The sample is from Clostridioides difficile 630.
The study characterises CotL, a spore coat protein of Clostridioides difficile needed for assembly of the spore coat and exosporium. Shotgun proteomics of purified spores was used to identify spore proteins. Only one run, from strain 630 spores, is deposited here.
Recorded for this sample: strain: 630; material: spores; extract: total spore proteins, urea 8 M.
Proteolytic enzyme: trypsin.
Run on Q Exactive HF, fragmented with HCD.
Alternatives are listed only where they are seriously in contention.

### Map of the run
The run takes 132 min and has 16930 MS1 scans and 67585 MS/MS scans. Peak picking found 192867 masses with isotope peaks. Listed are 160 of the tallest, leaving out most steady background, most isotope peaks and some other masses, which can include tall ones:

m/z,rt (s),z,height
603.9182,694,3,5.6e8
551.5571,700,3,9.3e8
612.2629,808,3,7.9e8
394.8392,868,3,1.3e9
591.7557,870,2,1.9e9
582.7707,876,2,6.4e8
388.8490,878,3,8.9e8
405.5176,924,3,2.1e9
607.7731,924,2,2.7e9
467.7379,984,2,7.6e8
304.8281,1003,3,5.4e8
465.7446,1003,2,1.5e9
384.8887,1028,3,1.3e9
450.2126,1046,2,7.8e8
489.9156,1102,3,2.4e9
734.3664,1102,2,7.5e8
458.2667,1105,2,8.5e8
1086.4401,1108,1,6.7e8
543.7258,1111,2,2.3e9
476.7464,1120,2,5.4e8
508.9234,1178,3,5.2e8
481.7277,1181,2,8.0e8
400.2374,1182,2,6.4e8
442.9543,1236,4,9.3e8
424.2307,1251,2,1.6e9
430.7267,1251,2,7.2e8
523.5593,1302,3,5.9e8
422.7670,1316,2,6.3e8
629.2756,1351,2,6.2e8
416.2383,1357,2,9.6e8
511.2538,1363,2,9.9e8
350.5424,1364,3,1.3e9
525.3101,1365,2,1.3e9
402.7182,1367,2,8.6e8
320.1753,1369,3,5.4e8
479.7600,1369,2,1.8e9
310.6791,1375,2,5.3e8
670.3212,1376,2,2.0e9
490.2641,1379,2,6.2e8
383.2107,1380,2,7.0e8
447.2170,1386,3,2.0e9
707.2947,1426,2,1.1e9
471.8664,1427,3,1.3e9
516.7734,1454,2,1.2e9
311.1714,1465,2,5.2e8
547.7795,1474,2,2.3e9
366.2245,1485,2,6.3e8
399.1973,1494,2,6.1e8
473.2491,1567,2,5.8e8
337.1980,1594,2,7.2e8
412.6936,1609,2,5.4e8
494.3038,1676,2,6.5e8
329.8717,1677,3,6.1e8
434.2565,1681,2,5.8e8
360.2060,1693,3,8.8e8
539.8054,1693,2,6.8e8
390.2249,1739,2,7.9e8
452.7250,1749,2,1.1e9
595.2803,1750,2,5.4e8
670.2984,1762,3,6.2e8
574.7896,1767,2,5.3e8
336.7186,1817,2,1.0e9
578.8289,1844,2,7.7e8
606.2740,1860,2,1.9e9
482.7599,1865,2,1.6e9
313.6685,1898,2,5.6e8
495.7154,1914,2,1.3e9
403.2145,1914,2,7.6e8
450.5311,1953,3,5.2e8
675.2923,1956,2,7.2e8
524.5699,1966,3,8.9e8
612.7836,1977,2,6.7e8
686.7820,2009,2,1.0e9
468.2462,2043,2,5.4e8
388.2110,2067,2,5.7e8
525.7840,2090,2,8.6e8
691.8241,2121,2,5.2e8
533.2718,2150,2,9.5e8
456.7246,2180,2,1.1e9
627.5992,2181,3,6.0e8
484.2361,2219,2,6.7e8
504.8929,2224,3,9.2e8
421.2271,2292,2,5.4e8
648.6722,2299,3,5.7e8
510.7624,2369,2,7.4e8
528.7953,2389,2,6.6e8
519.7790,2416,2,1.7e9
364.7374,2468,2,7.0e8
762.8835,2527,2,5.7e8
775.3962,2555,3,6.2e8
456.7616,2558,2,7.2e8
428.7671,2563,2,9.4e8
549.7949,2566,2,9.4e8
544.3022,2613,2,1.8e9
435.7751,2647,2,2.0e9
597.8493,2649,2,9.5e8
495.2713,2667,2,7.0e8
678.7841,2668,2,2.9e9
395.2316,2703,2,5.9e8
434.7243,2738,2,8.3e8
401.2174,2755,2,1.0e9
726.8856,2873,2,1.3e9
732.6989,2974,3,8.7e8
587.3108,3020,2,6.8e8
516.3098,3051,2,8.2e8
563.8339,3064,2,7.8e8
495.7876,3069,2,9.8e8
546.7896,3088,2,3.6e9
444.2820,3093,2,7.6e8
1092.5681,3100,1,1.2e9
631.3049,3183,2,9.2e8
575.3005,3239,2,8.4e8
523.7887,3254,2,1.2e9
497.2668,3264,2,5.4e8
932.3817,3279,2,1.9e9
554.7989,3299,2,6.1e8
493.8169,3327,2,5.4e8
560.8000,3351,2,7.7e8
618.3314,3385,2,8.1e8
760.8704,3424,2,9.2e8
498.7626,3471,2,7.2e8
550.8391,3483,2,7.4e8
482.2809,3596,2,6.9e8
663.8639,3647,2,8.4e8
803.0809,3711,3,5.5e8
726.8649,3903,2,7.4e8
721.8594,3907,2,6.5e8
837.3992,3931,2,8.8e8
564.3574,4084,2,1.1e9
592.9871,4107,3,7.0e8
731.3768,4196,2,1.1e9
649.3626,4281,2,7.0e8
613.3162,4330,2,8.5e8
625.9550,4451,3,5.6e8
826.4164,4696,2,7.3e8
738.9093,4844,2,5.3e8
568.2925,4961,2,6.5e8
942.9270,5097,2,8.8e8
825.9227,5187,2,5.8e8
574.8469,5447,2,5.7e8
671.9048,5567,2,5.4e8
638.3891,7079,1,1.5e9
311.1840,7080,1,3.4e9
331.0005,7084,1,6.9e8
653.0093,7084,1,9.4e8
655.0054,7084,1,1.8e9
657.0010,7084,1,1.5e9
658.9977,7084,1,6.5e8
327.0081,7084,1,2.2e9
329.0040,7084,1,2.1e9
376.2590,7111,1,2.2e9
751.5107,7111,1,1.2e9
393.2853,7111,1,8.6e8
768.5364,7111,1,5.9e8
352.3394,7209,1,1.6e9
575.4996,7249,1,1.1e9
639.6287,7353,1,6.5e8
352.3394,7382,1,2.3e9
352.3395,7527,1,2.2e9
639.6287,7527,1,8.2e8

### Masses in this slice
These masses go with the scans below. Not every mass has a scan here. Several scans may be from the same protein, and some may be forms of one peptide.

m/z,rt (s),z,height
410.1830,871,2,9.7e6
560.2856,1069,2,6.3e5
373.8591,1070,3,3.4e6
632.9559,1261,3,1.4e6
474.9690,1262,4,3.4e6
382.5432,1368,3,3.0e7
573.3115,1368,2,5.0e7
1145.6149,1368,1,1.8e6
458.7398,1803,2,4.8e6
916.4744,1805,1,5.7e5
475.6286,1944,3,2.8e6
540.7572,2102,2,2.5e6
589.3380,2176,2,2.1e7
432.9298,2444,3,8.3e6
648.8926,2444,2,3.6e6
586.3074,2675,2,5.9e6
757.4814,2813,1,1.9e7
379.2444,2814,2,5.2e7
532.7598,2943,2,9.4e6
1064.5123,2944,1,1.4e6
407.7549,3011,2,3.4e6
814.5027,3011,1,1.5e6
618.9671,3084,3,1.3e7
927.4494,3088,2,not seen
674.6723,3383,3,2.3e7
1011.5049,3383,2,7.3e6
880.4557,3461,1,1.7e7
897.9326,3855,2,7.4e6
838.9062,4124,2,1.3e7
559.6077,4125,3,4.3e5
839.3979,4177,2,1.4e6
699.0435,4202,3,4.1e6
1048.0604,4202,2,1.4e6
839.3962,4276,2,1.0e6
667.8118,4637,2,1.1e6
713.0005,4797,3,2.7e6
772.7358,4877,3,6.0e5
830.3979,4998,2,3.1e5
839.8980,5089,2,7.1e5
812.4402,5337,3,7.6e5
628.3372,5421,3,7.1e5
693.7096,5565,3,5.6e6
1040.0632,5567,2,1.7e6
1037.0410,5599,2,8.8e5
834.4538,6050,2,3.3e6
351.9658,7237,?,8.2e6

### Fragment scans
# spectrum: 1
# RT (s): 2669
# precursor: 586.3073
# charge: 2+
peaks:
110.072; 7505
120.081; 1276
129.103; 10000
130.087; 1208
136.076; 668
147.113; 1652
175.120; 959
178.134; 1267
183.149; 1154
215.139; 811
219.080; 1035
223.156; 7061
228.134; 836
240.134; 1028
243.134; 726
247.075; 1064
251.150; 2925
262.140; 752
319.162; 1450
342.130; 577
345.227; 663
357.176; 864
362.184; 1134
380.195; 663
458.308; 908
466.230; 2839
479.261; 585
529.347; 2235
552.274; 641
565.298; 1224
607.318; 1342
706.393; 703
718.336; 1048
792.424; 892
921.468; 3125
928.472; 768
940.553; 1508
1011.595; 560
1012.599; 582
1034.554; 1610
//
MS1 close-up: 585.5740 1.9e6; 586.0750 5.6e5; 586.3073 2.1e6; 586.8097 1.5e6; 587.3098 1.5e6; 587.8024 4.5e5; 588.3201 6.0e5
Proposed sequence: HIEVQVFGDK (confidence 99%)
Protein: Biotin carboxylase (accC, Q187P8)
Fragment annotation:
147.113,y1
262.140,y2
319.162,y3
466.230,y4
565.298,y5
792.424,y7
921.468,y8
1034.554,y9
251.150,b2
380.195,b3
479.261,b4
607.318,b5
706.393,b6
129.103,y1-H2O
130.087,y1-NH3
362.184,b3-H2O
223.156,a2
215.139,internal IE-CO
228.134,internal VQ
243.134,internal IE
357.176,internal EVQ
110.072,immonium H
120.081,immonium F

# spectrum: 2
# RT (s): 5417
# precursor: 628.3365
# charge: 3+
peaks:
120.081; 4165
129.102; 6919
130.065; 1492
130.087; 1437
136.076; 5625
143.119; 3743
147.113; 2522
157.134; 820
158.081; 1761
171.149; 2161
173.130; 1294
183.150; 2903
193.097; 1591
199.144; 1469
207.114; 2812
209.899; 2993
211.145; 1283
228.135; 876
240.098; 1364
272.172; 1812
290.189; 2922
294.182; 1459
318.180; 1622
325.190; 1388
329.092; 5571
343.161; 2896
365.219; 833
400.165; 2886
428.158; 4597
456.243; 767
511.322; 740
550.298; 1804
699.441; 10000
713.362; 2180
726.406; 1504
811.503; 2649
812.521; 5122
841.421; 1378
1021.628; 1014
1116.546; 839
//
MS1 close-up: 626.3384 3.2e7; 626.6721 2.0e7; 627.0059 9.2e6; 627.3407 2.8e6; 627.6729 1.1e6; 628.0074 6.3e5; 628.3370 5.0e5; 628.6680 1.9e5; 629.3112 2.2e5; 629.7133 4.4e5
Proposed sequence: GVGYIGAGTIEFIVDKDK selected as M+1 (confidence 50%)
Protein: Biotin carboxylase (accC, Q187P8), if the peptide is right
Fragment annotation:
147.113,y1
130.087,y1-NH3
129.102,a2
120.081,immonium F
136.076,immonium Y

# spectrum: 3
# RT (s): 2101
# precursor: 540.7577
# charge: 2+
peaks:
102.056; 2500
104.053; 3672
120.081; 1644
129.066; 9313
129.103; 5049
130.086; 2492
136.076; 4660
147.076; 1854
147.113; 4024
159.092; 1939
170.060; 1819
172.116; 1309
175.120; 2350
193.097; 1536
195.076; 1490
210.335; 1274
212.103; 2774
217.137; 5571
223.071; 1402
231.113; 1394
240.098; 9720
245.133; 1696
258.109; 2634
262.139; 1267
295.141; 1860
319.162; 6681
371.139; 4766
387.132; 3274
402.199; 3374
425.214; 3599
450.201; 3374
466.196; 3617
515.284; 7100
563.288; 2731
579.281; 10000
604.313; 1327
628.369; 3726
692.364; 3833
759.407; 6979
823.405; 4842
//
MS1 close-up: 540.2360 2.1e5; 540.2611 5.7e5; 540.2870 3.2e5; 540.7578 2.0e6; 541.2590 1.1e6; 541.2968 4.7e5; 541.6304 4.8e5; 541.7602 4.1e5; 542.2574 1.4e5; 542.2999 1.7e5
Proposed sequence: EQMILM[+15.9949]GDK (confidence 99%)
Protein: Biotin carboxylase (accC, Q187P8)
Fragment annotation:
147.113,y1
262.139,y2
319.162,y3
466.196,y4
579.281,y5
692.364,y6
823.405,y7
258.109,b2
129.103,y1-H2O
130.086,y1-NH3
402.199,y4-CH4SO
515.284,y5-CH4SO
628.369,y6-CH4SO
759.407,y7-CH4SO
240.098,b2-H2O
371.139,b3-H2O
102.056,a1
217.137,internal MI-CO
245.133,internal MI
104.053,immonium M

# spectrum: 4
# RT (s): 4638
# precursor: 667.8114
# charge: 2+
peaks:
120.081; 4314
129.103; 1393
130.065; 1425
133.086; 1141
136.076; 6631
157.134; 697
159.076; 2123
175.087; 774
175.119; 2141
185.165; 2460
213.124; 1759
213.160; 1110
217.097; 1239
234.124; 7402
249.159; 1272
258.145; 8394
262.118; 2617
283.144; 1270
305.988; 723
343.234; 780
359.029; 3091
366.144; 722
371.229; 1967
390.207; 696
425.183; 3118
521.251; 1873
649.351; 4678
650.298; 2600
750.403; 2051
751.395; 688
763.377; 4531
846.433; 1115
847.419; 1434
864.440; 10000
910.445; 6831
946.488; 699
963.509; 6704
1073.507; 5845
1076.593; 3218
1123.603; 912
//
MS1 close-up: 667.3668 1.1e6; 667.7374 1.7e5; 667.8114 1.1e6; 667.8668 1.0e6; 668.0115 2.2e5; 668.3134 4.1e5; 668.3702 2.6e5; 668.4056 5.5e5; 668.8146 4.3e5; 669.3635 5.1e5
Proposed sequence: NFYFIEMNTR (confidence 99%)
Protein: Biotin carboxylase (accC, Q187P8)
Fragment annotation:
175.119,y1
390.207,y3
521.251,y4
650.298,y5
763.377,y6
910.445,y7
1073.507,y8
262.118,b2
425.183,b3
234.124,a2
120.081,immonium F
136.076,immonium Y

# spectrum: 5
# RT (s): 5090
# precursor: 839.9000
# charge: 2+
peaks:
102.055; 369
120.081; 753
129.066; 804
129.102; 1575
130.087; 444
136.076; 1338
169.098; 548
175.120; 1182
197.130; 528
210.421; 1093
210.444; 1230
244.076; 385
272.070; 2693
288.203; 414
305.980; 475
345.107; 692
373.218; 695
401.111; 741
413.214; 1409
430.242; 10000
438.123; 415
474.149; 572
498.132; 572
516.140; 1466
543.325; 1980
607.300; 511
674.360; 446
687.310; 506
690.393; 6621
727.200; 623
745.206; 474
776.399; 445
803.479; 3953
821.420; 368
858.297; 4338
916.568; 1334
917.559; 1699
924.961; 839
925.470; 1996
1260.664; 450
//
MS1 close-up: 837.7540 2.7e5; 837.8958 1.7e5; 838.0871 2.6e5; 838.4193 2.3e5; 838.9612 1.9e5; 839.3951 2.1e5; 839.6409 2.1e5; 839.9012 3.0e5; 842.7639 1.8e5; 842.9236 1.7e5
Proposed sequence: QC[+57.0215]EDN[+0.9840]NIIFIGPTR selected as M+1 (confidence 55%); QC[+57.0215]EDNN[+0.9840]IIFIGPTR selected as M+1 (confidence 35%)
Protein: Biotin carboxylase (accC, Q187P8)
Fragment annotation, taking the likeliest candidate:
175.120,y1
373.218,y3
430.242,y4
543.325,y5
690.393,y6
803.479,y7
916.568,y8
1260.664,y11
413.214,y4-NH3
272.070,b2-NH3
401.111,b3-NH3
516.140,b4-NH3
745.206,b6-NH3
858.297,b7-NH3
345.107,internal DN[+0.9840]N
474.149,internal EDN[+0.9840]N
102.055,immonium E
120.081,immonium F

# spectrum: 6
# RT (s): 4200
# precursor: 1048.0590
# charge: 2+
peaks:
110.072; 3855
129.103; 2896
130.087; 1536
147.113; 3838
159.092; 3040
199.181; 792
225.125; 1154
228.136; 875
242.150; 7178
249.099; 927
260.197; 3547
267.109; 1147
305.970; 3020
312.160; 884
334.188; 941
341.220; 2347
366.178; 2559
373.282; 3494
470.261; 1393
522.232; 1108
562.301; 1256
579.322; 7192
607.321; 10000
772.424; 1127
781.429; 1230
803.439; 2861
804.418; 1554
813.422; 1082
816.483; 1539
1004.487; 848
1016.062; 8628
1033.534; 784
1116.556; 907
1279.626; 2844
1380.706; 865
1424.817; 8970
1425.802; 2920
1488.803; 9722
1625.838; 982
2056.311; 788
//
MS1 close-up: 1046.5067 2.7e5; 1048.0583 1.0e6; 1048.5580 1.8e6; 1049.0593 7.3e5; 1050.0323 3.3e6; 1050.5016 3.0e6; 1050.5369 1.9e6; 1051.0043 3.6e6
Proposed sequence: IQVEHPVTEM[+15.9949]VTNLDLIK (confidence 99%)
Protein: Biotin carboxylase (accC, Q187P8)
Fragment annotation:
147.113,y1
260.197,y2
373.282,y3
816.483,y7
1488.803,y13
1625.838,y14
813.422,y14²⁺
242.150,b2
341.220,b3
470.261,b4
607.321,b5
803.439,b7
1033.534,b9
1279.626,b11
1380.706,b12
804.418,b14²⁺
129.103,y1-H2O
130.087,y1-NH3
781.429,y14-CH4SO²⁺
225.125,b2-NH3
579.322,a5
1016.062,parent-CH4SO²⁺
228.136,internal QV
249.099,internal EH-H2O
267.109,internal EH
334.188,internal HPV
366.178,internal VEH
110.072,immonium H

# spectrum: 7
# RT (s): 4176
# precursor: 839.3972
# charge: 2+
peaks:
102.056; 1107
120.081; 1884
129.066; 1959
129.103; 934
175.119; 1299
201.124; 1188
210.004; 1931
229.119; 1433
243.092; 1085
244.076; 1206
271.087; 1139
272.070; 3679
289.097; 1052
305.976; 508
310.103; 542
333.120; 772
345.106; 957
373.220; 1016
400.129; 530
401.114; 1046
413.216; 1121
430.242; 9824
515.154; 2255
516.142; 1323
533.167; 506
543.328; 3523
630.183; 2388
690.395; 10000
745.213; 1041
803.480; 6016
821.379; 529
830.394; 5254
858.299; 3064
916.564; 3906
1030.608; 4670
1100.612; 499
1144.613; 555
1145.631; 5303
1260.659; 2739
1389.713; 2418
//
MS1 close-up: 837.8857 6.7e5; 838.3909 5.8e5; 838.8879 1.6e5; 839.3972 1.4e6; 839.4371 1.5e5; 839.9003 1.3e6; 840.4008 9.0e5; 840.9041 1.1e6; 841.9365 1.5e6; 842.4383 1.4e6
Proposed sequence: QC[+57.0215]EDN[+0.9840]NIIFIGPTR (confidence 95%)
Protein: Biotin carboxylase (accC, Q187P8)
Fragment annotation:
175.119,y1
373.220,y3
430.242,y4
543.328,y5
690.395,y6
803.480,y7
916.564,y8
1030.608,y9
1145.631,y10
1260.659,y11
1389.713,y12
289.097,b2
533.167,b4
413.216,y4-NH3
271.087,b2-H2O
272.070,b2-NH3
400.129,b3-H2O
401.114,b3-NH3
515.154,b4-H2O
516.142,b4-NH3
630.183,b5-H2O
745.213,b6-NH3
858.299,b7-NH3
830.394,parent-H2O²⁺
345.106,internal DN[+0.9840]N
102.056,immonium E
120.081,immonium F

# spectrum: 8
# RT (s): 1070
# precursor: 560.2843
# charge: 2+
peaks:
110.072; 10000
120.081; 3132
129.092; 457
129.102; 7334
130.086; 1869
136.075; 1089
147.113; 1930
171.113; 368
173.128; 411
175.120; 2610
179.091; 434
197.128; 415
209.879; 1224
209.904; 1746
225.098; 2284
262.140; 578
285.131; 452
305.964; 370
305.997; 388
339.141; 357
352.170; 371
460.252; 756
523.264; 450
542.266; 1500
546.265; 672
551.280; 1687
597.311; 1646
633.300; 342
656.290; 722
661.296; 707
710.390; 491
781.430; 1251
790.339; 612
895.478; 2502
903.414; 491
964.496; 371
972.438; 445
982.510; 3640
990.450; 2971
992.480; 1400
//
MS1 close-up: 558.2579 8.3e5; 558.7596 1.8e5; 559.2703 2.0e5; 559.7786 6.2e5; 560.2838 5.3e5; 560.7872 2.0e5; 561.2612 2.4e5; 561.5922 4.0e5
Proposed sequence: HSNAIHLGDR (confidence 99%)
Protein: Biotin carboxylase (accC, Q187P8)
Fragment annotation:
175.120,y1
460.252,y4
597.311,y5
710.390,y6
781.430,y7
895.478,y8
982.510,y9
225.098,b2
339.141,b3
523.264,b5
964.496,y9-H2O
551.280,parent-H2O²⁺
171.113,internal LG
110.072,immonium H

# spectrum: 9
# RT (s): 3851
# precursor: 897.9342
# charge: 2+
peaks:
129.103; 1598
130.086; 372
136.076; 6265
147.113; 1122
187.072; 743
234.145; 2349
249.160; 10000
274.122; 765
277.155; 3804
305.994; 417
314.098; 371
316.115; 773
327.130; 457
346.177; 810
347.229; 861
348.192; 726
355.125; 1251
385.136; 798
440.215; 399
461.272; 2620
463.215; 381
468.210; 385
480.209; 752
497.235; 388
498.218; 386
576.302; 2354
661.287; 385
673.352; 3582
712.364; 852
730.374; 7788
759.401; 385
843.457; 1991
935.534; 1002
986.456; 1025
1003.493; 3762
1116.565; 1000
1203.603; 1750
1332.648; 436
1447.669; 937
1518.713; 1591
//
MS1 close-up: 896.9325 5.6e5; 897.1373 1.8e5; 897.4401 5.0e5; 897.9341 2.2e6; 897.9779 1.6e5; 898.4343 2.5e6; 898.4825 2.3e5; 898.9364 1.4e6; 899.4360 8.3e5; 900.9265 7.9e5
Proposed sequence: YIADESIC[+57.0215]IGPN[+0.9840]NISK (confidence 95%)
Protein: Biotin carboxylase (accC, Q187P8)
Fragment annotation:
147.113,y1
234.145,y2
347.229,y3
461.272,y4
576.302,y5
673.352,y6
730.374,y7
843.457,y8
1003.493,y9
1116.565,y10
1203.603,y11
1332.648,y12
1447.669,y13
1518.713,y14
277.155,b2
348.192,b3
463.215,b4
129.103,y1-H2O
130.086,y1-NH3
712.364,y7-H2O
986.456,y9-NH3
661.287,b6-H2O
249.160,a2
187.072,internal AD
274.122,internal IC[+57.0215]
316.115,internal ADE
327.130,internal PN[+0.9840]N
440.215,internal PN[+0.9840]NI
136.076,immonium Y

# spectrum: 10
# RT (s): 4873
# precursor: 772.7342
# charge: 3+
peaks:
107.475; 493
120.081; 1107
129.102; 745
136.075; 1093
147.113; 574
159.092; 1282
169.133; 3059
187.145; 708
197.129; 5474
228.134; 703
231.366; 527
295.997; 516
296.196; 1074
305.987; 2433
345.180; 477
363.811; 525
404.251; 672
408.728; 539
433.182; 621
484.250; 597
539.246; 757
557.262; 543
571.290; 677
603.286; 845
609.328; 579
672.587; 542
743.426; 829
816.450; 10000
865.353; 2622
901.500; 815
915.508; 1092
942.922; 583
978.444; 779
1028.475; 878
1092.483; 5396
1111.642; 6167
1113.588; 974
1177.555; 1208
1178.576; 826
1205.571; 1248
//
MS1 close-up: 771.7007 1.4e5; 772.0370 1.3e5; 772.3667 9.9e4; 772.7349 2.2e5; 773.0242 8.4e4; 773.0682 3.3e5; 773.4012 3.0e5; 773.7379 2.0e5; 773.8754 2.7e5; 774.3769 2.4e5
Proposed sequence: ARETMM[+15.9949]ELNIPVVPGSESVLK (confidence 50%); ARETM[+15.9949]MELNIPVVPGSESVLK (confidence 40%)
The site of the modification is ambiguous.
Protein: Biotin carboxylase (accC, Q187P8)
Fragment annotation, taking the likeliest candidate:
147.113,y1
816.450,y8
408.728,y8²⁺
915.508,y9
1111.642,y11
865.353,b7
433.182,b7²⁺
978.444,b8
1092.483,b9
1205.571,b10
603.286,b10²⁺
129.102,y1-H2O
169.133,internal PV-CO
197.129,internal PV
228.134,internal LN
296.196,internal PVV
557.262,internal PGSESV

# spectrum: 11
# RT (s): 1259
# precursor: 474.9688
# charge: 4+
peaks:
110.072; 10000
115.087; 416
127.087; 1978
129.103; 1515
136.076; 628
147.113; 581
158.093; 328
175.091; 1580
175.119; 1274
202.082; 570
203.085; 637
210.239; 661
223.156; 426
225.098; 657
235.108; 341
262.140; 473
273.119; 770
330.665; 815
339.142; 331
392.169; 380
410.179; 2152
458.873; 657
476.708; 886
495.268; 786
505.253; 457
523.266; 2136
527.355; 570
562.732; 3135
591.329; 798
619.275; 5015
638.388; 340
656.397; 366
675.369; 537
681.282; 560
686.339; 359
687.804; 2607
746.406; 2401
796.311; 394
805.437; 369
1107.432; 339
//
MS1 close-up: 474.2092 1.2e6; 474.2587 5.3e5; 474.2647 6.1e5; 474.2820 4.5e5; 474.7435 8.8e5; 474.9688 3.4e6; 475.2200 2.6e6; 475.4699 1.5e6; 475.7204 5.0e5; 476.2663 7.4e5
Compared with scan 8, this peptide measures about 777.29 Da heavier. Recurring here: scan 8's b2, b3, b5 and y1.
Proposed sequence: HSNAIHLGDRDC[+57.0215]SMQR (confidence 99%)
Protein: Biotin carboxylase (accC, Q187P8)
Fragment annotation:
175.119,y1
681.282,y5
796.311,y6
476.708,y7²⁺
562.732,y9²⁺
619.275,y10²⁺
687.804,y11²⁺
458.873,y11³⁺
225.098,b2
339.142,b3
410.179,b4
523.266,b5
330.665,b6²⁺
158.093,y1-NH3
1107.432,y9-NH3
392.169,b4-H2O
505.253,b5-H2O
495.268,a5
202.082,internal SN
273.119,internal SNA
110.072,immonium H

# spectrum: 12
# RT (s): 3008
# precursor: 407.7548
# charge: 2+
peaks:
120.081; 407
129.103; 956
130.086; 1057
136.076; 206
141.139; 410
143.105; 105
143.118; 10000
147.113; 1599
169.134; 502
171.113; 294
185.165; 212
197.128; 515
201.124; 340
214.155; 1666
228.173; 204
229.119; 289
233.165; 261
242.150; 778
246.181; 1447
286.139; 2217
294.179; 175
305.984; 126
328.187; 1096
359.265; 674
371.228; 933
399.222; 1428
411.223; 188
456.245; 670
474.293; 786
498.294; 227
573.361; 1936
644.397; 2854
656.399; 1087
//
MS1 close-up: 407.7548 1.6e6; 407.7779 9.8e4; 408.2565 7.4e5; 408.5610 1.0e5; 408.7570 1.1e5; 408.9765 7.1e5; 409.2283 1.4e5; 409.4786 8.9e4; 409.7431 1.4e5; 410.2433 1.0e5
Proposed sequence: [+57.0215]-IAVDIVK (confidence 90%)
Protein: Biotin carboxylase (accC, Q187P8)
Fragment annotation:
147.113,y1
246.181,y2
359.265,y3
474.293,y4
573.361,y5
644.397,y6
171.113,b1
242.150,b2
456.245,b4
129.103,y1-H2O
130.086,y1-NH3
228.173,y2-H2O
143.118,a1
214.155,a2
201.124,internal DI-CO
229.119,internal DI
286.139,internal AVD
328.187,internal VDI
399.222,internal AVDI

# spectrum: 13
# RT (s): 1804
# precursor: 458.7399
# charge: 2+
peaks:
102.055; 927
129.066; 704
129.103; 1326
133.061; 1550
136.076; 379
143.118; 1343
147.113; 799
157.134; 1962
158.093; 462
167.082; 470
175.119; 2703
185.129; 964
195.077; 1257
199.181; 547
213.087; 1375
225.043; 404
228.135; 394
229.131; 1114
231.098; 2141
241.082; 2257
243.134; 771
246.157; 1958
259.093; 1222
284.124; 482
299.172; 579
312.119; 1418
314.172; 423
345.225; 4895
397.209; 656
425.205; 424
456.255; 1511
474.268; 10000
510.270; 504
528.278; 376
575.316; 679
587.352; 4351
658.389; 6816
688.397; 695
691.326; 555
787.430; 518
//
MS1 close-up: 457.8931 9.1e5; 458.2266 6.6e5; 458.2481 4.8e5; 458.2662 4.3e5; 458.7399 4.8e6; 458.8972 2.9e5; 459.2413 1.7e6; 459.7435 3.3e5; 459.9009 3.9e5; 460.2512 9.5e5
Proposed sequence: EEALEVAR (confidence 99%)
Protein: Biotin carboxylase (accC, Q187P8)
Fragment annotation:
175.119,y1
246.157,y2
345.225,y3
474.268,y4
587.352,y5
658.389,y6
787.430,y7
259.093,b2
158.093,y1-NH3
229.131,y2-NH3
456.255,y4-H2O
241.082,b2-H2O
312.119,b3-H2O
425.205,b4-H2O
102.055,a1
231.098,a2
157.134,internal AL-CO
185.129,internal AL
243.134,internal LE
314.172,internal EAL

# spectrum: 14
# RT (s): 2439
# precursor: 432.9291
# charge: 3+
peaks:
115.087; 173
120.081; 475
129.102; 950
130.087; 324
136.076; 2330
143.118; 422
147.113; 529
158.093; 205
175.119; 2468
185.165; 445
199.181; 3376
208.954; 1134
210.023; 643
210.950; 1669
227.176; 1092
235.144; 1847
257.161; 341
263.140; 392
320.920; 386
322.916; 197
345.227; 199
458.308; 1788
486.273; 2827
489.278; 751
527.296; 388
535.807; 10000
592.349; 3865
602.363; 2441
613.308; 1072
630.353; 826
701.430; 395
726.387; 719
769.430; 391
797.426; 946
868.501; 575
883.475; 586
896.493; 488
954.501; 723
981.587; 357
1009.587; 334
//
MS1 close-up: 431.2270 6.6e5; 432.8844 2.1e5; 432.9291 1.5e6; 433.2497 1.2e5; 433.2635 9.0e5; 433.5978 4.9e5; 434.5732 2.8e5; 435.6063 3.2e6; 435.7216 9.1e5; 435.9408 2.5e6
Proposed sequence: ILVANRGDIAVR (confidence 99%)
Protein: Biotin carboxylase (accC, Q187P8)
Fragment annotation:
175.119,y1
345.227,y3
458.308,y4
630.353,y6
486.273,y9²⁺
535.807,y10²⁺
592.349,y11²⁺
227.176,b2
158.093,y1-NH3
257.161,y2-NH3
769.430,y7-NH3
883.475,y8-NH3
527.296,y10-NH3²⁺
199.181,a2

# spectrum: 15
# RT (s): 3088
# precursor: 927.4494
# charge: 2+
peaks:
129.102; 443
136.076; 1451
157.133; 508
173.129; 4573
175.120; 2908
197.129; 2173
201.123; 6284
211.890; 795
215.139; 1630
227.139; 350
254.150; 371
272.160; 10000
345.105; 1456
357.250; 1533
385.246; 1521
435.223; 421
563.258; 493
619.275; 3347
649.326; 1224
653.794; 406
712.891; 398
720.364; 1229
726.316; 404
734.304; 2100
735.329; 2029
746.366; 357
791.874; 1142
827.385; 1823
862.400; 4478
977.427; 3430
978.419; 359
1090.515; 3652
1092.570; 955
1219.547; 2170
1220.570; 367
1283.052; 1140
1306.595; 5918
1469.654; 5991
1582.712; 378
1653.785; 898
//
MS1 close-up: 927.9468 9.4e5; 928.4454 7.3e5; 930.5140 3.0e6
Proposed sequence: TVAIYSEIDKDC[+57.0215]FHR (confidence 99%)
Protein: Biotin carboxylase (accC, Q187P8)
Fragment annotation:
175.120,y1
619.275,y4
734.304,y5
862.400,y6
977.427,y7
1090.515,y8
1219.547,y9
1306.595,y10
653.794,y10²⁺
1469.654,y11
735.329,y11²⁺
1582.712,y12
791.874,y12²⁺
1653.785,y13
827.385,y13²⁺
201.123,b2
272.160,b3
385.246,b4
726.316,y11-H2O²⁺
254.150,b3-H2O
746.366,b7-H2O
173.129,a2
357.250,a4
435.223,internal AIYS
136.076,immonium Y

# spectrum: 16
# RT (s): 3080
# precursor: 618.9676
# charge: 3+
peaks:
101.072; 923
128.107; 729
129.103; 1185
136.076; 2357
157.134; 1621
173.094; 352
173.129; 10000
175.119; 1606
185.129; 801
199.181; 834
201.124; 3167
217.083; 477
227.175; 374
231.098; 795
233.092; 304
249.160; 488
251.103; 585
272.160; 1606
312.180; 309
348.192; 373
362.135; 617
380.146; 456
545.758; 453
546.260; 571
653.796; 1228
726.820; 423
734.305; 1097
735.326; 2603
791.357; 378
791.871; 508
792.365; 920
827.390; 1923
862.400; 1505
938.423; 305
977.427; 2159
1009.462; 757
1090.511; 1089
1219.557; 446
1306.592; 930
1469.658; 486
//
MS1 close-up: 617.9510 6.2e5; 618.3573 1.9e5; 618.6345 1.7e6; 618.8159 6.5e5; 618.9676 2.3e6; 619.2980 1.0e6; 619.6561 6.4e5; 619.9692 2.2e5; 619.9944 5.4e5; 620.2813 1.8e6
Proposed sequence: TVAIYSEIDKDC[+57.0215]FHR selected as M+1 (confidence 99%)
Protein: Biotin carboxylase (accC, Q187P8)
Fragment annotation:
175.119,y1
312.180,y2
734.305,y5
862.400,y6
977.427,y7
1090.511,y8
545.758,y8²⁺
1219.557,y9
1306.592,y10
653.796,y10²⁺
1469.658,y11
735.326,y11²⁺
791.871,y12²⁺
827.390,y13²⁺
201.124,b2
272.160,b3
726.820,y11-NH3²⁺
173.129,a2
157.134,internal AI-CO
185.129,internal AI
217.083,internal SE
233.092,internal YS-H2O
251.103,internal YS
348.192,internal AIY
362.135,internal YSE-H2O
380.146,internal YSE
136.076,immonium Y
546.260,y8²⁺ M+1

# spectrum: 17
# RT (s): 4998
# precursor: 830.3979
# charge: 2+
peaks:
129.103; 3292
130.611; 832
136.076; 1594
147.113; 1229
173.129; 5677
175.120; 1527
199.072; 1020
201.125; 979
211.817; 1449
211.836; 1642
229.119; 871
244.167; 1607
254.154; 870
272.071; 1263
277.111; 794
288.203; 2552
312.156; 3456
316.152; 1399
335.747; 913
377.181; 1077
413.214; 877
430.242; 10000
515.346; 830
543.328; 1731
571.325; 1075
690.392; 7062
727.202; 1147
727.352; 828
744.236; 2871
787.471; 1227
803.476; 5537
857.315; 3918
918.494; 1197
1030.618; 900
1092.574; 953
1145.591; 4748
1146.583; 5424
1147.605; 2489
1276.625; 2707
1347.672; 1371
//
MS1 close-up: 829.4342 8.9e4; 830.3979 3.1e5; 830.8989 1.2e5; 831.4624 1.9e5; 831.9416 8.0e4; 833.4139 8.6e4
Relative to scan 7, the neutral mass is about 18.00 Da lighter. The peaks in common include scan 7's y1, y4, y5, y6, y7 and y9.
Proposed sequence: [-17.0265]-QC[+57.0215]EDNNIIFIGPTR (confidence 90%)
Protein: Biotin carboxylase (accC, Q187P8)
Fragment annotation:
175.120,y1
430.242,y4
543.328,y5
690.392,y6
803.476,y7
1030.618,y9
272.071,b2
744.236,b6
857.315,b7
413.214,y4-NH3
727.202,b6-NH3

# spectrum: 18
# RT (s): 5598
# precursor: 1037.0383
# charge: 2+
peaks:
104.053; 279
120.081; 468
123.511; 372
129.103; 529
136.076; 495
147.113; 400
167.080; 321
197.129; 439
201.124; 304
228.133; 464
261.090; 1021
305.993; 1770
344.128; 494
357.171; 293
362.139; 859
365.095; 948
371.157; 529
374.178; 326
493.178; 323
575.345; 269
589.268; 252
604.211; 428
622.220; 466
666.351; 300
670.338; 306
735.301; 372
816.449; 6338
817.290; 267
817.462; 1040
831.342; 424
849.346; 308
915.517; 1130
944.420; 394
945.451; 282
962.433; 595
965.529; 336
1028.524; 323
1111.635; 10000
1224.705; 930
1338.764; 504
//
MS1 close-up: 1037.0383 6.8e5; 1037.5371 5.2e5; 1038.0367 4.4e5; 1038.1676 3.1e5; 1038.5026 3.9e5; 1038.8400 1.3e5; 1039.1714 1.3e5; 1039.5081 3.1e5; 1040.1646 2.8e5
Proposed sequence: ETMMELNIPVVPGSESVLK (confidence 99%)
Protein: Biotin carboxylase (accC, Q187P8)
Fragment annotation:
147.113,y1
575.345,y5
816.449,y8
915.517,y9
1111.635,y11
1224.705,y12
1338.764,y13
362.139,b3
493.178,b4
622.220,b5
735.301,b6
849.346,b7
962.433,b8
129.103,y1-H2O
344.128,b3-H2O
604.211,b5-H2O
831.342,b7-H2O
944.420,b8-H2O
1028.524,parent-NH3²⁺
197.129,internal PV
228.133,internal LN
261.090,internal ME
371.157,internal PGSE
104.053,immonium M

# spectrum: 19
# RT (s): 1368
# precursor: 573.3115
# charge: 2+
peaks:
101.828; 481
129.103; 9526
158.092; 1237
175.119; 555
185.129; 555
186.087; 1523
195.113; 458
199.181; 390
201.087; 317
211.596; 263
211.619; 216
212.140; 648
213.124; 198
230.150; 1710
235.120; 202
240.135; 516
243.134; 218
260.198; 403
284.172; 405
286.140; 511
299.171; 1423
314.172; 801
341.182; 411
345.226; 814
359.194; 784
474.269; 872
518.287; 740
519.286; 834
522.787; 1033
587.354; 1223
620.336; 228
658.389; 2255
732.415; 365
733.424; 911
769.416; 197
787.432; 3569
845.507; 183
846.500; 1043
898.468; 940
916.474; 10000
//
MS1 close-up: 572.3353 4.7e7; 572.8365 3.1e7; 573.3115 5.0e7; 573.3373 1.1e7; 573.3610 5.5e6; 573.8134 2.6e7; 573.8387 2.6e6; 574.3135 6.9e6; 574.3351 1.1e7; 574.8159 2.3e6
Against scan 13, this peptide measures about 229.14 Da heavier. Shared peaks include scan 13's y1, y3, y4, y5, y6 and y7.
Proposed sequence: TKEEALEVAR (confidence 99%)
Protein: Biotin carboxylase (accC, Q187P8)
Fragment annotation:
175.119,y1
345.226,y3
474.269,y4
587.354,y5
658.389,y6
787.432,y7
916.474,y8
522.787,y9²⁺
230.150,b2
359.194,b3
158.092,y1-NH3
769.416,y7-H2O
898.468,y8-H2O
212.140,b2-H2O
213.124,b2-NH3
341.182,b3-H2O
185.129,internal AL
201.087,internal EA
243.134,internal LE
314.172,internal EAL
Likely interfering peptide: NAIIITPHHK, 2+, precursor 572.33. Ions: b2 186.087, y2 284.172, b3 299.171, y4 518.287, y6 732.415, y7 845.507

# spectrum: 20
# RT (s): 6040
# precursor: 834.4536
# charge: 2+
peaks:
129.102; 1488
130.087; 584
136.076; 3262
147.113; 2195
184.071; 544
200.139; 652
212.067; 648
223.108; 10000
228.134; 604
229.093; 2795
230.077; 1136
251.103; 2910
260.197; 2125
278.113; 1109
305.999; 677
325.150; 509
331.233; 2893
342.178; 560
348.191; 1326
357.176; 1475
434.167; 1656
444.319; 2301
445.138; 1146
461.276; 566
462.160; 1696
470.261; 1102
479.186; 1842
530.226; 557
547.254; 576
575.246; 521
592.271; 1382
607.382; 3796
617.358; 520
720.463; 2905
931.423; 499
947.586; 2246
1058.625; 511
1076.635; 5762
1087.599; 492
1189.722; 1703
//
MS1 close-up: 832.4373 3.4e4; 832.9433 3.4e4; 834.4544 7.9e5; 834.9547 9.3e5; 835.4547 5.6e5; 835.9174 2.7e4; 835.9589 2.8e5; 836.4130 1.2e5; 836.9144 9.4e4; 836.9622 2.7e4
Proposed sequence: SYNNIENIIYLALK (confidence 99%)
Protein: Biotin carboxylase (accC, Q187P8)
Fragment annotation:
147.113,y1
260.197,y2
331.233,y3
444.319,y4
607.382,y5
720.463,y6
947.586,y8
1076.635,y9
1189.722,y10
251.103,b2
479.186,b4
592.271,b5
129.102,y1-H2O
130.087,y1-NH3
1058.625,y9-H2O
462.160,b4-NH3
575.246,b5-NH3
931.423,b8-NH3
223.108,a2
200.139,internal NI-CO
228.134,internal NI
229.093,internal NN
278.113,internal YN
342.178,internal NNI
348.191,internal YLA
357.176,internal NIE
461.276,internal IYLA
470.261,internal IENI
136.076,immonium Y

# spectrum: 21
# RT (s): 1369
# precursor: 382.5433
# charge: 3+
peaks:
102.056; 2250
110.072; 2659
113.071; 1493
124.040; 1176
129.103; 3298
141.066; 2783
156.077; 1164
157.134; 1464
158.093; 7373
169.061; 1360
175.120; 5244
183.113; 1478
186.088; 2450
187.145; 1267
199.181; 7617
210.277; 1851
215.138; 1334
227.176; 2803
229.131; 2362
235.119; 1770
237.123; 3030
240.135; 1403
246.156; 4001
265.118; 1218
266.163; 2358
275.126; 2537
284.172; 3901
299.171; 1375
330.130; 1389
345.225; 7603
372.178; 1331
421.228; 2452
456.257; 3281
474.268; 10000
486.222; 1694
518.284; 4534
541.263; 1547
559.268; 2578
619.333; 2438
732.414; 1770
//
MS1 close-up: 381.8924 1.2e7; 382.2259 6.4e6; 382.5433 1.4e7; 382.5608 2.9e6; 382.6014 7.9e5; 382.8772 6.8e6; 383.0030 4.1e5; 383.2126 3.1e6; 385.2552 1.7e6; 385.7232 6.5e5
The same neutral mass as scan 19, at another charge and at about the same time. Shared peaks include that scan's y1, y3 and y4.
Proposed sequence: TKEEALEVAR (confidence 99%)
Protein: Biotin carboxylase (accC, Q187P8)
Fragment annotation:
175.120,y1
246.156,y2
345.225,y3
474.268,y4
559.268,b5
158.093,y1-NH3
229.131,y2-NH3
456.257,y4-H2O
541.263,b5-H2O
330.130,internal EEA
102.056,immonium E

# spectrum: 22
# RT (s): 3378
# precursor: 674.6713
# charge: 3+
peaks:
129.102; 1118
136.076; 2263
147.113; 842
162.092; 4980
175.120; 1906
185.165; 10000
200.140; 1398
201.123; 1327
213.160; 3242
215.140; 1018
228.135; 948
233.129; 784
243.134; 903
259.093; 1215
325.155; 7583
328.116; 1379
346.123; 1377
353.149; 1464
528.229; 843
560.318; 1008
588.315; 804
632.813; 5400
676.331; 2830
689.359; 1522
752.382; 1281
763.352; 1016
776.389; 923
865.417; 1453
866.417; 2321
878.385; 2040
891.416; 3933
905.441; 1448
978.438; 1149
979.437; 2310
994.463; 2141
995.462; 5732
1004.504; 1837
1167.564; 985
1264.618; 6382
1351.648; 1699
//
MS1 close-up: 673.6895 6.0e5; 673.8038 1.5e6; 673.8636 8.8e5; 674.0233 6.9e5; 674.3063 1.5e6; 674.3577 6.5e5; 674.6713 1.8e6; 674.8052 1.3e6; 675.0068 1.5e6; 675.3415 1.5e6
Proposed sequence: VIEESLSPYLSDEERQK (confidence 99%)
Protein: Biotin carboxylase (accC, Q187P8)
Fragment annotation:
147.113,y1
560.318,y4
689.359,y5
891.416,y7
1004.504,y8
1167.564,y9
1264.618,y10
632.813,y10²⁺
1351.648,y11
676.331,y11²⁺
776.389,y13²⁺
213.160,b2
129.102,y1-H2O
865.417,b15-H2O²⁺
185.165,a2
201.123,internal SL
215.140,internal IE-CO
243.134,internal IE
259.093,internal EE
328.116,internal EES-H2O
346.123,internal EES
136.076,immonium Y

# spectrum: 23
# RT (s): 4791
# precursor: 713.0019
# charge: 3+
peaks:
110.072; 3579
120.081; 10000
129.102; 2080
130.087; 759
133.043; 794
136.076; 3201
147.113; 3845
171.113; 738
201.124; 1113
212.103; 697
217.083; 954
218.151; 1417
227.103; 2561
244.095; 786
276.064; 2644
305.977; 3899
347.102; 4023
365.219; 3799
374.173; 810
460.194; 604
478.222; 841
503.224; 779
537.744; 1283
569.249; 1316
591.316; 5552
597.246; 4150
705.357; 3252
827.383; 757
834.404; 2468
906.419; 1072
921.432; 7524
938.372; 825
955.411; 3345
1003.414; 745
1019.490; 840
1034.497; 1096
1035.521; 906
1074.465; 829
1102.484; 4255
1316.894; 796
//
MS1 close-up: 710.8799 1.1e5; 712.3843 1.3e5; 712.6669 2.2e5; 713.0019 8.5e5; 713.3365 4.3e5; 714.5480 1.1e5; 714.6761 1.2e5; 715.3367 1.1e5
Proposed sequence: C[+57.0215]DAIHPGFGFLSENPEFAK selected as M+1 (confidence 99%)
Protein: Biotin carboxylase (accC, Q187P8)
Fragment annotation:
147.113,y1
218.151,y2
365.219,y3
591.316,y5
705.357,y6
834.404,y7
921.432,y8
276.064,b2
347.102,b3
460.194,b4
597.246,b5
955.411,b9
1102.484,b10
129.102,y1-H2O
130.087,y1-NH3
201.124,y2-NH3
133.043,a1
569.249,a5
212.103,internal NP
217.083,internal SE
227.103,internal PE
244.095,internal EN
374.173,internal PEF
110.072,immonium H
120.081,immonium F

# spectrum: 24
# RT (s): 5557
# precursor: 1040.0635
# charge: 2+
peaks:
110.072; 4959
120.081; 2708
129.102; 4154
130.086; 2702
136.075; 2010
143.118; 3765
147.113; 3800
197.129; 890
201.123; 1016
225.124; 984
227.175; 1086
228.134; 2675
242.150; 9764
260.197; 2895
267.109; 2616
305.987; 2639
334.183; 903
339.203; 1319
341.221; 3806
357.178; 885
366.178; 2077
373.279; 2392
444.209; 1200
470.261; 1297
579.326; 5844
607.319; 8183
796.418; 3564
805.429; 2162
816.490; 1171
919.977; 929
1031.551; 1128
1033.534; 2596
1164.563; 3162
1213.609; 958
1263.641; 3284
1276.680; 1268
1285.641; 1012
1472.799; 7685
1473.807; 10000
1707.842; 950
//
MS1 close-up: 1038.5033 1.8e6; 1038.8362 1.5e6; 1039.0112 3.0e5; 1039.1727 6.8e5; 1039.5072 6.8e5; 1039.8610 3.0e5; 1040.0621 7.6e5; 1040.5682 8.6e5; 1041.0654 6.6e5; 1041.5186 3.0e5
Compared with scan 6, the neutral mass is about 15.99 Da lighter. Shared peaks include that scan's b3, b4, b5, b9, y1, y2, y3 and y7. Shifted by that mass, divided by the ion's charge: scan 6's b11 to 1263.641, b14²⁺ to 796.418, y13 to 1472.799, y14²⁺ to 805.429.
Proposed sequence: IQVEHPVTEMVTNLDLIK (confidence 99%)
Protein: Biotin carboxylase (accC, Q187P8)
Fragment annotation:
147.113,y1
260.197,y2
373.279,y3
816.490,y7
1276.680,y11
1472.799,y13
805.429,y14²⁺
242.150,b2
341.221,b3
470.261,b4
607.319,b5
1033.534,b9
1164.563,b10
1263.641,b11
796.418,b14²⁺
129.102,y1-H2O
130.086,y1-NH3
225.124,b2-NH3
579.326,a5
1031.551,parent-NH3²⁺
197.129,internal PV
201.123,internal VT
227.175,internal LI
228.134,internal QV
267.109,internal EH
357.178,internal QVE
366.178,internal VEH
444.209,internal TNLD
110.072,immonium H
1473.807,y13 M+1

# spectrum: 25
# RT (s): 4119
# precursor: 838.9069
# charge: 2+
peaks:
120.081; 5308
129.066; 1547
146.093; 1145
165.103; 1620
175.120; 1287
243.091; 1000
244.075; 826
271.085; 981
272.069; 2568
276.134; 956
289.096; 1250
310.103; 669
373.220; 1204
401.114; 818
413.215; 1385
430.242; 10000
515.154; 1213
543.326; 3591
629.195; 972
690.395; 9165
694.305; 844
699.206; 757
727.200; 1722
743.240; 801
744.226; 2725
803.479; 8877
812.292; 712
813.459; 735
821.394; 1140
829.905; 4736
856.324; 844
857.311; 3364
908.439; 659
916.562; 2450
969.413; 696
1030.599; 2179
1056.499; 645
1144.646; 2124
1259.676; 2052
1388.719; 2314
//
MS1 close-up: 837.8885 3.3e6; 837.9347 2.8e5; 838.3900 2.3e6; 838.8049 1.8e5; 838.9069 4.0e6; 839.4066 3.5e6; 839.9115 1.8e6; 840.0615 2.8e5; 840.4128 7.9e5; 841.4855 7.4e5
Against scan 7, this peptide measures about 0.98 Da lighter. Recurring here: scan 7's y1, y3, y4, y5, y6, y7, y8 and y9. Moved by the same mass: that scan's y10 to 1144.646, y11 to 1259.676, y12 to 1388.719.
Proposed sequence: QC[+57.0215]EDNNIIFIGPTR (confidence 99%)
Protein: Biotin carboxylase (accC, Q187P8)
Fragment annotation:
175.120,y1
373.220,y3
430.242,y4
543.326,y5
690.395,y6
803.479,y7
916.562,y8
1030.599,y9
1144.646,y10
1259.676,y11
1388.719,y12
289.096,b2
413.215,y4-NH3
271.085,b2-H2O
272.069,b2-NH3
401.114,b3-NH3
515.154,b4-H2O
629.195,b5-H2O
743.240,b6-H2O
744.226,b6-NH3
856.324,b7-H2O
857.311,b7-NH3
969.413,b8-H2O
829.905,parent-H2O²⁺
120.081,immonium F

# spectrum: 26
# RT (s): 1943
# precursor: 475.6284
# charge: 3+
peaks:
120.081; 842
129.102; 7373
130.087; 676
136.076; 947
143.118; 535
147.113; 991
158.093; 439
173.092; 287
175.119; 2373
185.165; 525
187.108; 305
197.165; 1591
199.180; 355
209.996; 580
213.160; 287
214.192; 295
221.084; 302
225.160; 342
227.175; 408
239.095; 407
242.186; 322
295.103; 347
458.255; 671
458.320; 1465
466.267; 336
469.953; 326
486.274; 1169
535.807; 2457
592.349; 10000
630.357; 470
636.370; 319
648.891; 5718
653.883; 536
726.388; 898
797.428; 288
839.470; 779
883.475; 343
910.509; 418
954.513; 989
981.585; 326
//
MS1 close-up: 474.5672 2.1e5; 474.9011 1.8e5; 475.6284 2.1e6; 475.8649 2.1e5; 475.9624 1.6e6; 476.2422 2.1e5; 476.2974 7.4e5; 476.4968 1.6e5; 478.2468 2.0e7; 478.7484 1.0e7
Against scan 14, this peptide measures about 128.10 Da heavier. Shared peaks include that scan's y1, y6, y9²⁺, y10²⁺ and y11²⁺.
Proposed sequence: KILVANRGDIAVR (confidence 99%)
Protein: Biotin carboxylase (accC, Q187P8)
Fragment annotation:
175.119,y1
630.357,y6
486.274,y9²⁺
535.807,y10²⁺
592.349,y11²⁺
648.891,y12²⁺
242.186,b2
158.093,y1-NH3
883.475,y8-NH3
954.513,y9-NH3
225.160,b2-NH3
214.192,a2
469.953,parent-NH3³⁺
185.165,internal LV-CO
199.180,internal IL-CO
213.160,internal LV
227.175,internal IL

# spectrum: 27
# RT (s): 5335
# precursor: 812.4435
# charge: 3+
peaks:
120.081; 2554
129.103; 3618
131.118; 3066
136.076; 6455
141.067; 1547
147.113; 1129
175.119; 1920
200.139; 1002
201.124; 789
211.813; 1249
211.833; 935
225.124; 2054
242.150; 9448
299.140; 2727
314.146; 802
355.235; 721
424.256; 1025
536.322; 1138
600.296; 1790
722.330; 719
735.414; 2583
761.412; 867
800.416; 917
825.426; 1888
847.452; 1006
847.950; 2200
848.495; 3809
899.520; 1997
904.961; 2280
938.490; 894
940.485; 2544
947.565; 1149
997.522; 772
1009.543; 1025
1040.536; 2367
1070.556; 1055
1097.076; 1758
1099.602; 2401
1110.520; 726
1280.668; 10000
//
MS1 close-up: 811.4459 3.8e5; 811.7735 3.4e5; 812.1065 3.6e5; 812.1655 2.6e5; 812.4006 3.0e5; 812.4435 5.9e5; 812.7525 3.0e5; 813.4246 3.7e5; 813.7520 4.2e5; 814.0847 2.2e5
Proposed sequence: LQISIAN[+0.9840]GDKIPFKQEDITFR selected as M+1 (confidence 90%)
Protein: Biotin carboxylase (accC, Q187P8)
Fragment annotation:
175.119,y1
536.322,y4
1280.668,y10
847.452,y14²⁺
904.961,y15²⁺
940.485,y16²⁺
1040.536,y18²⁺
1097.076,y19²⁺
242.150,b2
355.235,b3
225.124,b2-NH3
424.256,b4-H2O
997.522,b18-H2O²⁺
201.124,internal IS
120.081,immonium F
847.950,y14²⁺ M+1

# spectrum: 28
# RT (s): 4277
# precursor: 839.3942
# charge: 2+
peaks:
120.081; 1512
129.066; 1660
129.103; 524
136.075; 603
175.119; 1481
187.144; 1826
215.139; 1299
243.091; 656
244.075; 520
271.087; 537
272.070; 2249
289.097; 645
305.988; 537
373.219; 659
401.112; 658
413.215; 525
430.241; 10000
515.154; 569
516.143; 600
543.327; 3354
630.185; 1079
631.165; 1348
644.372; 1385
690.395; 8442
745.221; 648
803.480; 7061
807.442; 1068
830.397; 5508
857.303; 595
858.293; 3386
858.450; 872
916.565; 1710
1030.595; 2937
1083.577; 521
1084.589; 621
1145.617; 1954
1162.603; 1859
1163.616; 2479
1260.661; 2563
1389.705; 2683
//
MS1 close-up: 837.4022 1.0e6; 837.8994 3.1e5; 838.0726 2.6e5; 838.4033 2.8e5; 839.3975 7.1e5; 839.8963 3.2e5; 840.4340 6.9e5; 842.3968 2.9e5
The same precursor as scan 7, but 2 min later. The peaks in common include that scan's y3, y4, y5, y6, y7, y8, y11 and y12.
Proposed sequence: QC[+57.0215]EDN[+0.9840]NIIFIGPTR (confidence 98%)
Protein: Biotin carboxylase (accC, Q187P8)
Fragment annotation:
175.119,y1
373.219,y3
430.241,y4
543.327,y5
690.395,y6
803.480,y7
916.565,y8
1260.661,y11
1389.705,y12
289.097,b2
413.215,y4-NH3
271.087,b2-H2O
272.070,b2-NH3
401.112,b3-NH3
515.154,b4-H2O
516.143,b4-NH3
630.185,b5-H2O
631.165,b5-NH3
857.303,b7-H2O
858.293,b7-NH3
830.397,parent-H2O²⁺
120.081,immonium F

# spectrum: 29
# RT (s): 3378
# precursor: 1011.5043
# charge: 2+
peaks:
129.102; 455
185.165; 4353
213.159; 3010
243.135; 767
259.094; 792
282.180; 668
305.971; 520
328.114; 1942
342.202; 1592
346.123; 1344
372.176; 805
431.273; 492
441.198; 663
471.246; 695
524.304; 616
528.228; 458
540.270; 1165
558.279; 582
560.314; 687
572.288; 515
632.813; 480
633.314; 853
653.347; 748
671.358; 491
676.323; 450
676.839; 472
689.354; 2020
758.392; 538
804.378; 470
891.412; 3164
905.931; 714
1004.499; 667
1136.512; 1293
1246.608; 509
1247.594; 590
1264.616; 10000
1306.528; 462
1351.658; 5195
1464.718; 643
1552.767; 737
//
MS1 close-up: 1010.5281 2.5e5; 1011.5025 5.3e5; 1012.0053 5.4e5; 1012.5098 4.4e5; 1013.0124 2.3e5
Same neutral mass as scan 22, at another charge and at about the same time. Recurring here: that scan's y4, y5, y7, y8, y10, y10²⁺, y11 and y11²⁺.
Proposed sequence: VIEESLSPYLSDEERQK (confidence 99%)
Protein: Biotin carboxylase (accC, Q187P8)
Fragment annotation:
431.273,y3
560.314,y4
689.354,y5
804.378,y6
891.412,y7
1004.499,y8
1264.616,y10
632.813,y10²⁺
1351.658,y11
676.323,y11²⁺
1464.718,y12
213.159,b2
342.202,b3
471.246,b4
558.279,b5
671.358,b6
758.392,b7
129.102,y1-H2O
1246.608,y10-H2O
1247.594,y10-NH3
540.270,b5-H2O
653.347,b6-H2O
185.165,a2
243.135,internal IE
259.094,internal EE
328.114,internal EES-H2O
346.123,internal EES
372.176,internal IEE

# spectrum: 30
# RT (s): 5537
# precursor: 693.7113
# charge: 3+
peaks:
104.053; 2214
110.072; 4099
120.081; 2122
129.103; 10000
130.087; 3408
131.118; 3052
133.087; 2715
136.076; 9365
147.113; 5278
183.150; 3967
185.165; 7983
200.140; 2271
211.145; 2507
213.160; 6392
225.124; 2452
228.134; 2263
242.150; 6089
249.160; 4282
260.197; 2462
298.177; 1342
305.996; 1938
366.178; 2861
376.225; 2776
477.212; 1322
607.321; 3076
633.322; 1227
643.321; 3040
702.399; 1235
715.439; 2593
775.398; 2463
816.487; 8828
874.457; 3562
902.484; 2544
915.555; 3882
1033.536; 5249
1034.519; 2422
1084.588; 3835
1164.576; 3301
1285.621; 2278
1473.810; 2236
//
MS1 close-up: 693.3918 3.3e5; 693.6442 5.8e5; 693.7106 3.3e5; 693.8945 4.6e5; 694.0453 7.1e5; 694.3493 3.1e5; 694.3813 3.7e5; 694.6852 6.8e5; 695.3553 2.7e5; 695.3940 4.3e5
Same neutral mass as scan 24, at another charge and at about the same time. Recurring here: that scan's b2, b5, b9, b10, y1, y2 and y7.
Proposed sequence: IQVEHPVTEMVTNLDLIK (confidence 90%)
Protein: Biotin carboxylase (accC, Q187P8)
Fragment annotation:
147.113,y1
260.197,y2
715.439,y6
816.487,y7
915.555,y8
242.150,b2
607.321,b5
1033.536,b9
1164.576,b10
129.103,y1-H2O
130.087,y1-NH3
225.124,b2-NH3
298.177,internal PVT
366.178,internal VEH
104.053,immonium M
110.072,immonium H

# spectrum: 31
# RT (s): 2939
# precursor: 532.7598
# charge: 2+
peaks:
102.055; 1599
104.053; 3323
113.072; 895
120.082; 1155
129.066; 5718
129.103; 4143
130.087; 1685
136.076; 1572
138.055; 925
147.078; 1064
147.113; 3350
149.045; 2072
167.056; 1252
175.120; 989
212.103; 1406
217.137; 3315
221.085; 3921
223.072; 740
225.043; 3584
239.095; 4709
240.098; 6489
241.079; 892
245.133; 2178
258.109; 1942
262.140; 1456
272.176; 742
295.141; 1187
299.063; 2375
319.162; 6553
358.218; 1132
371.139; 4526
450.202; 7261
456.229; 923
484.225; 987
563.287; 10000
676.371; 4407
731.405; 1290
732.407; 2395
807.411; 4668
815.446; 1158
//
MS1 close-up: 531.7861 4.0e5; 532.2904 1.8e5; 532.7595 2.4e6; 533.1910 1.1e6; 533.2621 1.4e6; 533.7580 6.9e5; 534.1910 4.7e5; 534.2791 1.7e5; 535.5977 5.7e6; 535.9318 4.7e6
Against scan 3, this peptide measures about 16.00 Da lighter. Shared peaks include scan 3's b2, y1, y2 and y3. Shifted by that mass: that scan's y4 to 450.202, y5 to 563.287, y6 to 676.371, y7 to 807.411.
Proposed sequence: EQMILMGDK (confidence 99%)
Protein: Biotin carboxylase (accC, Q187P8)
Fragment annotation:
147.113,y1
262.140,y2
319.162,y3
450.202,y4
563.287,y5
676.371,y6
807.411,y7
258.109,b2
129.103,y1-H2O
130.087,y1-NH3
240.098,b2-H2O
241.079,b2-NH3
371.139,b3-H2O
484.225,b4-H2O
102.055,a1
217.137,internal MI-CO
245.133,internal MI
358.218,internal MIL
104.053,immonium M

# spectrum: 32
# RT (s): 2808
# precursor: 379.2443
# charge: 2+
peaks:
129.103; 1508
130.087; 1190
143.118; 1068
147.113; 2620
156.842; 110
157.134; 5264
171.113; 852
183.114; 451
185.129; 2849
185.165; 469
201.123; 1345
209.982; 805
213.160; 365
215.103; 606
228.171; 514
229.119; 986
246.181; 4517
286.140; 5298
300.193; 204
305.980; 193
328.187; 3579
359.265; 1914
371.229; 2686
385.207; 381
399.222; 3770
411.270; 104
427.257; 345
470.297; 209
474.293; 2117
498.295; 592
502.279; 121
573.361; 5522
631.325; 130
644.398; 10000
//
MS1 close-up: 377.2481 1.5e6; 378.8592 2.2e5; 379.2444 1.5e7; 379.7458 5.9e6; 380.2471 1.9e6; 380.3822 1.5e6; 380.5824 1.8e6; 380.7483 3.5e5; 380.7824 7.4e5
Relative to scan 12, the neutral mass is about 57.02 Da lighter. Recurring here: scan 12's y1, y2, y3, y4, y5 and y6. Moved by the same mass: scan 12's b2 to 185.129, b4 to 399.222.
Proposed sequence: IAVDIVK (confidence 99%)
Protein: Biotin carboxylase (accC, Q187P8)
Fragment annotation:
147.113,y1
246.181,y2
359.265,y3
474.293,y4
573.361,y5
644.398,y6
185.129,b2
399.222,b4
129.103,y1-H2O
130.087,y1-NH3
228.171,y2-H2O
157.134,a2
371.229,a4
143.118,internal AV-CO
171.113,internal AV
185.165,internal IV-CO
201.123,internal DI-CO
213.160,internal IV
215.103,internal VD
229.119,internal DI
286.140,internal AVD
328.187,internal VDI
427.257,internal VDIV

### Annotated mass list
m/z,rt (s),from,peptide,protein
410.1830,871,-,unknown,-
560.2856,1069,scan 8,HSNAIHLGDR,accC
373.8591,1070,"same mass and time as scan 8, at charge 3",HSNAIHLGDR,accC
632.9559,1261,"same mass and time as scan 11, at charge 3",HSNAIHLGDRDC[+57.0215]SMQR,accC
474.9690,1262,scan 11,HSNAIHLGDRDC[+57.0215]SMQR,accC
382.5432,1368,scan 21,TKEEALEVAR,accC
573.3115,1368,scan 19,TKEEALEVAR,accC
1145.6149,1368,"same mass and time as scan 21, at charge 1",TKEEALEVAR,accC
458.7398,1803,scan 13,EEALEVAR,accC
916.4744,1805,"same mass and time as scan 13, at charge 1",EEALEVAR,accC
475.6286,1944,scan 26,KILVANRGDIAVR,accC
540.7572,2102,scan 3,EQMILM[+15.9949]GDK,accC
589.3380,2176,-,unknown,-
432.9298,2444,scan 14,ILVANRGDIAVR,accC
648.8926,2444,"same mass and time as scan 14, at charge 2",ILVANRGDIAVR,accC
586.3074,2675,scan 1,HIEVQVFGDK,accC
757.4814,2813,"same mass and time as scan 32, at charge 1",IAVDIVK,accC
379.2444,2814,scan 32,IAVDIVK,accC
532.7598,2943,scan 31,EQMILMGDK,accC
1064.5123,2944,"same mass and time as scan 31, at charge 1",EQMILMGDK,accC
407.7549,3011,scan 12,[+57.0215]-IAVDIVK,accC
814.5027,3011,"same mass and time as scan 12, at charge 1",[+57.0215]-IAVDIVK,accC
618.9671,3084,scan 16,TVAIYSEIDKDC[+57.0215]FHR selected as M+1,accC
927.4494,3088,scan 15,TVAIYSEIDKDC[+57.0215]FHR,accC
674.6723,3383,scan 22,VIEESLSPYLSDEERQK,accC
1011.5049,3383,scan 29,VIEESLSPYLSDEERQK,accC
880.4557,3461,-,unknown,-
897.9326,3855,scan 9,YIADESIC[+57.0215]IGPN[+0.9840]NISK,accC
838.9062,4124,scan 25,QC[+57.0215]EDNNIIFIGPTR,accC
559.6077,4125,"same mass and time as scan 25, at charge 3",QC[+57.0215]EDNNIIFIGPTR,accC
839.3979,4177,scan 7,QC[+57.0215]EDN[+0.9840]NIIFIGPTR,accC
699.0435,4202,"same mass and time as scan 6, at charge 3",IQVEHPVTEM[+15.9949]VTNLDLIK,accC
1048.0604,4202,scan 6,IQVEHPVTEM[+15.9949]VTNLDLIK,accC
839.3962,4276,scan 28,QC[+57.0215]EDN[+0.9840]NIIFIGPTR,accC
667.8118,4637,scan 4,NFYFIEMNTR,accC
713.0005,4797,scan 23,C[+57.0215]DAIHPGFGFLSENPEFAK selected as M+1,accC
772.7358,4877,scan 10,ARETMM[+15.9949]ELNIPVVPGSESVLK (site uncertain),accC
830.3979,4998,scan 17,[-17.0265]-QC[+57.0215]EDNNIIFIGPTR,accC
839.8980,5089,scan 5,QC[+57.0215]EDN[+0.9840]NIIFIGPTR selected as M+1 (uncertain),accC
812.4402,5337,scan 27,LQISIAN[+0.9840]GDKIPFKQEDITFR selected as M+1,accC
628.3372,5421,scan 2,GVGYIGAGTIEFIVDKDK selected as M+1 (only a guess),"accC, if the peptide is right"
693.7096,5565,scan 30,IQVEHPVTEMVTNLDLIK,accC
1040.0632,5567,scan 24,IQVEHPVTEMVTNLDLIK,accC
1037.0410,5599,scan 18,ETMMELNIPVVPGSESVLK,accC
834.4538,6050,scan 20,SYNNIENIIYLALK,accC
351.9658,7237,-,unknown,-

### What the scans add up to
- Scans 1, 3, 4, 5, 6, 7, 8, 9, 10, 11, 12, 13, 14, 15, 16, 17, 18, 19, 20, 21, 22, 23, 24, 25, 26, 27, 28, 29, 30, 31 and 32: 20 peptides of Biotin carboxylase (accC, Q187P8). These scans cover residues 4-16, 28-72, 75-116, 119-149, 208-233, 238-254, 258-264 and 283-331 of its 453 residues. Scan 2 may belong here too.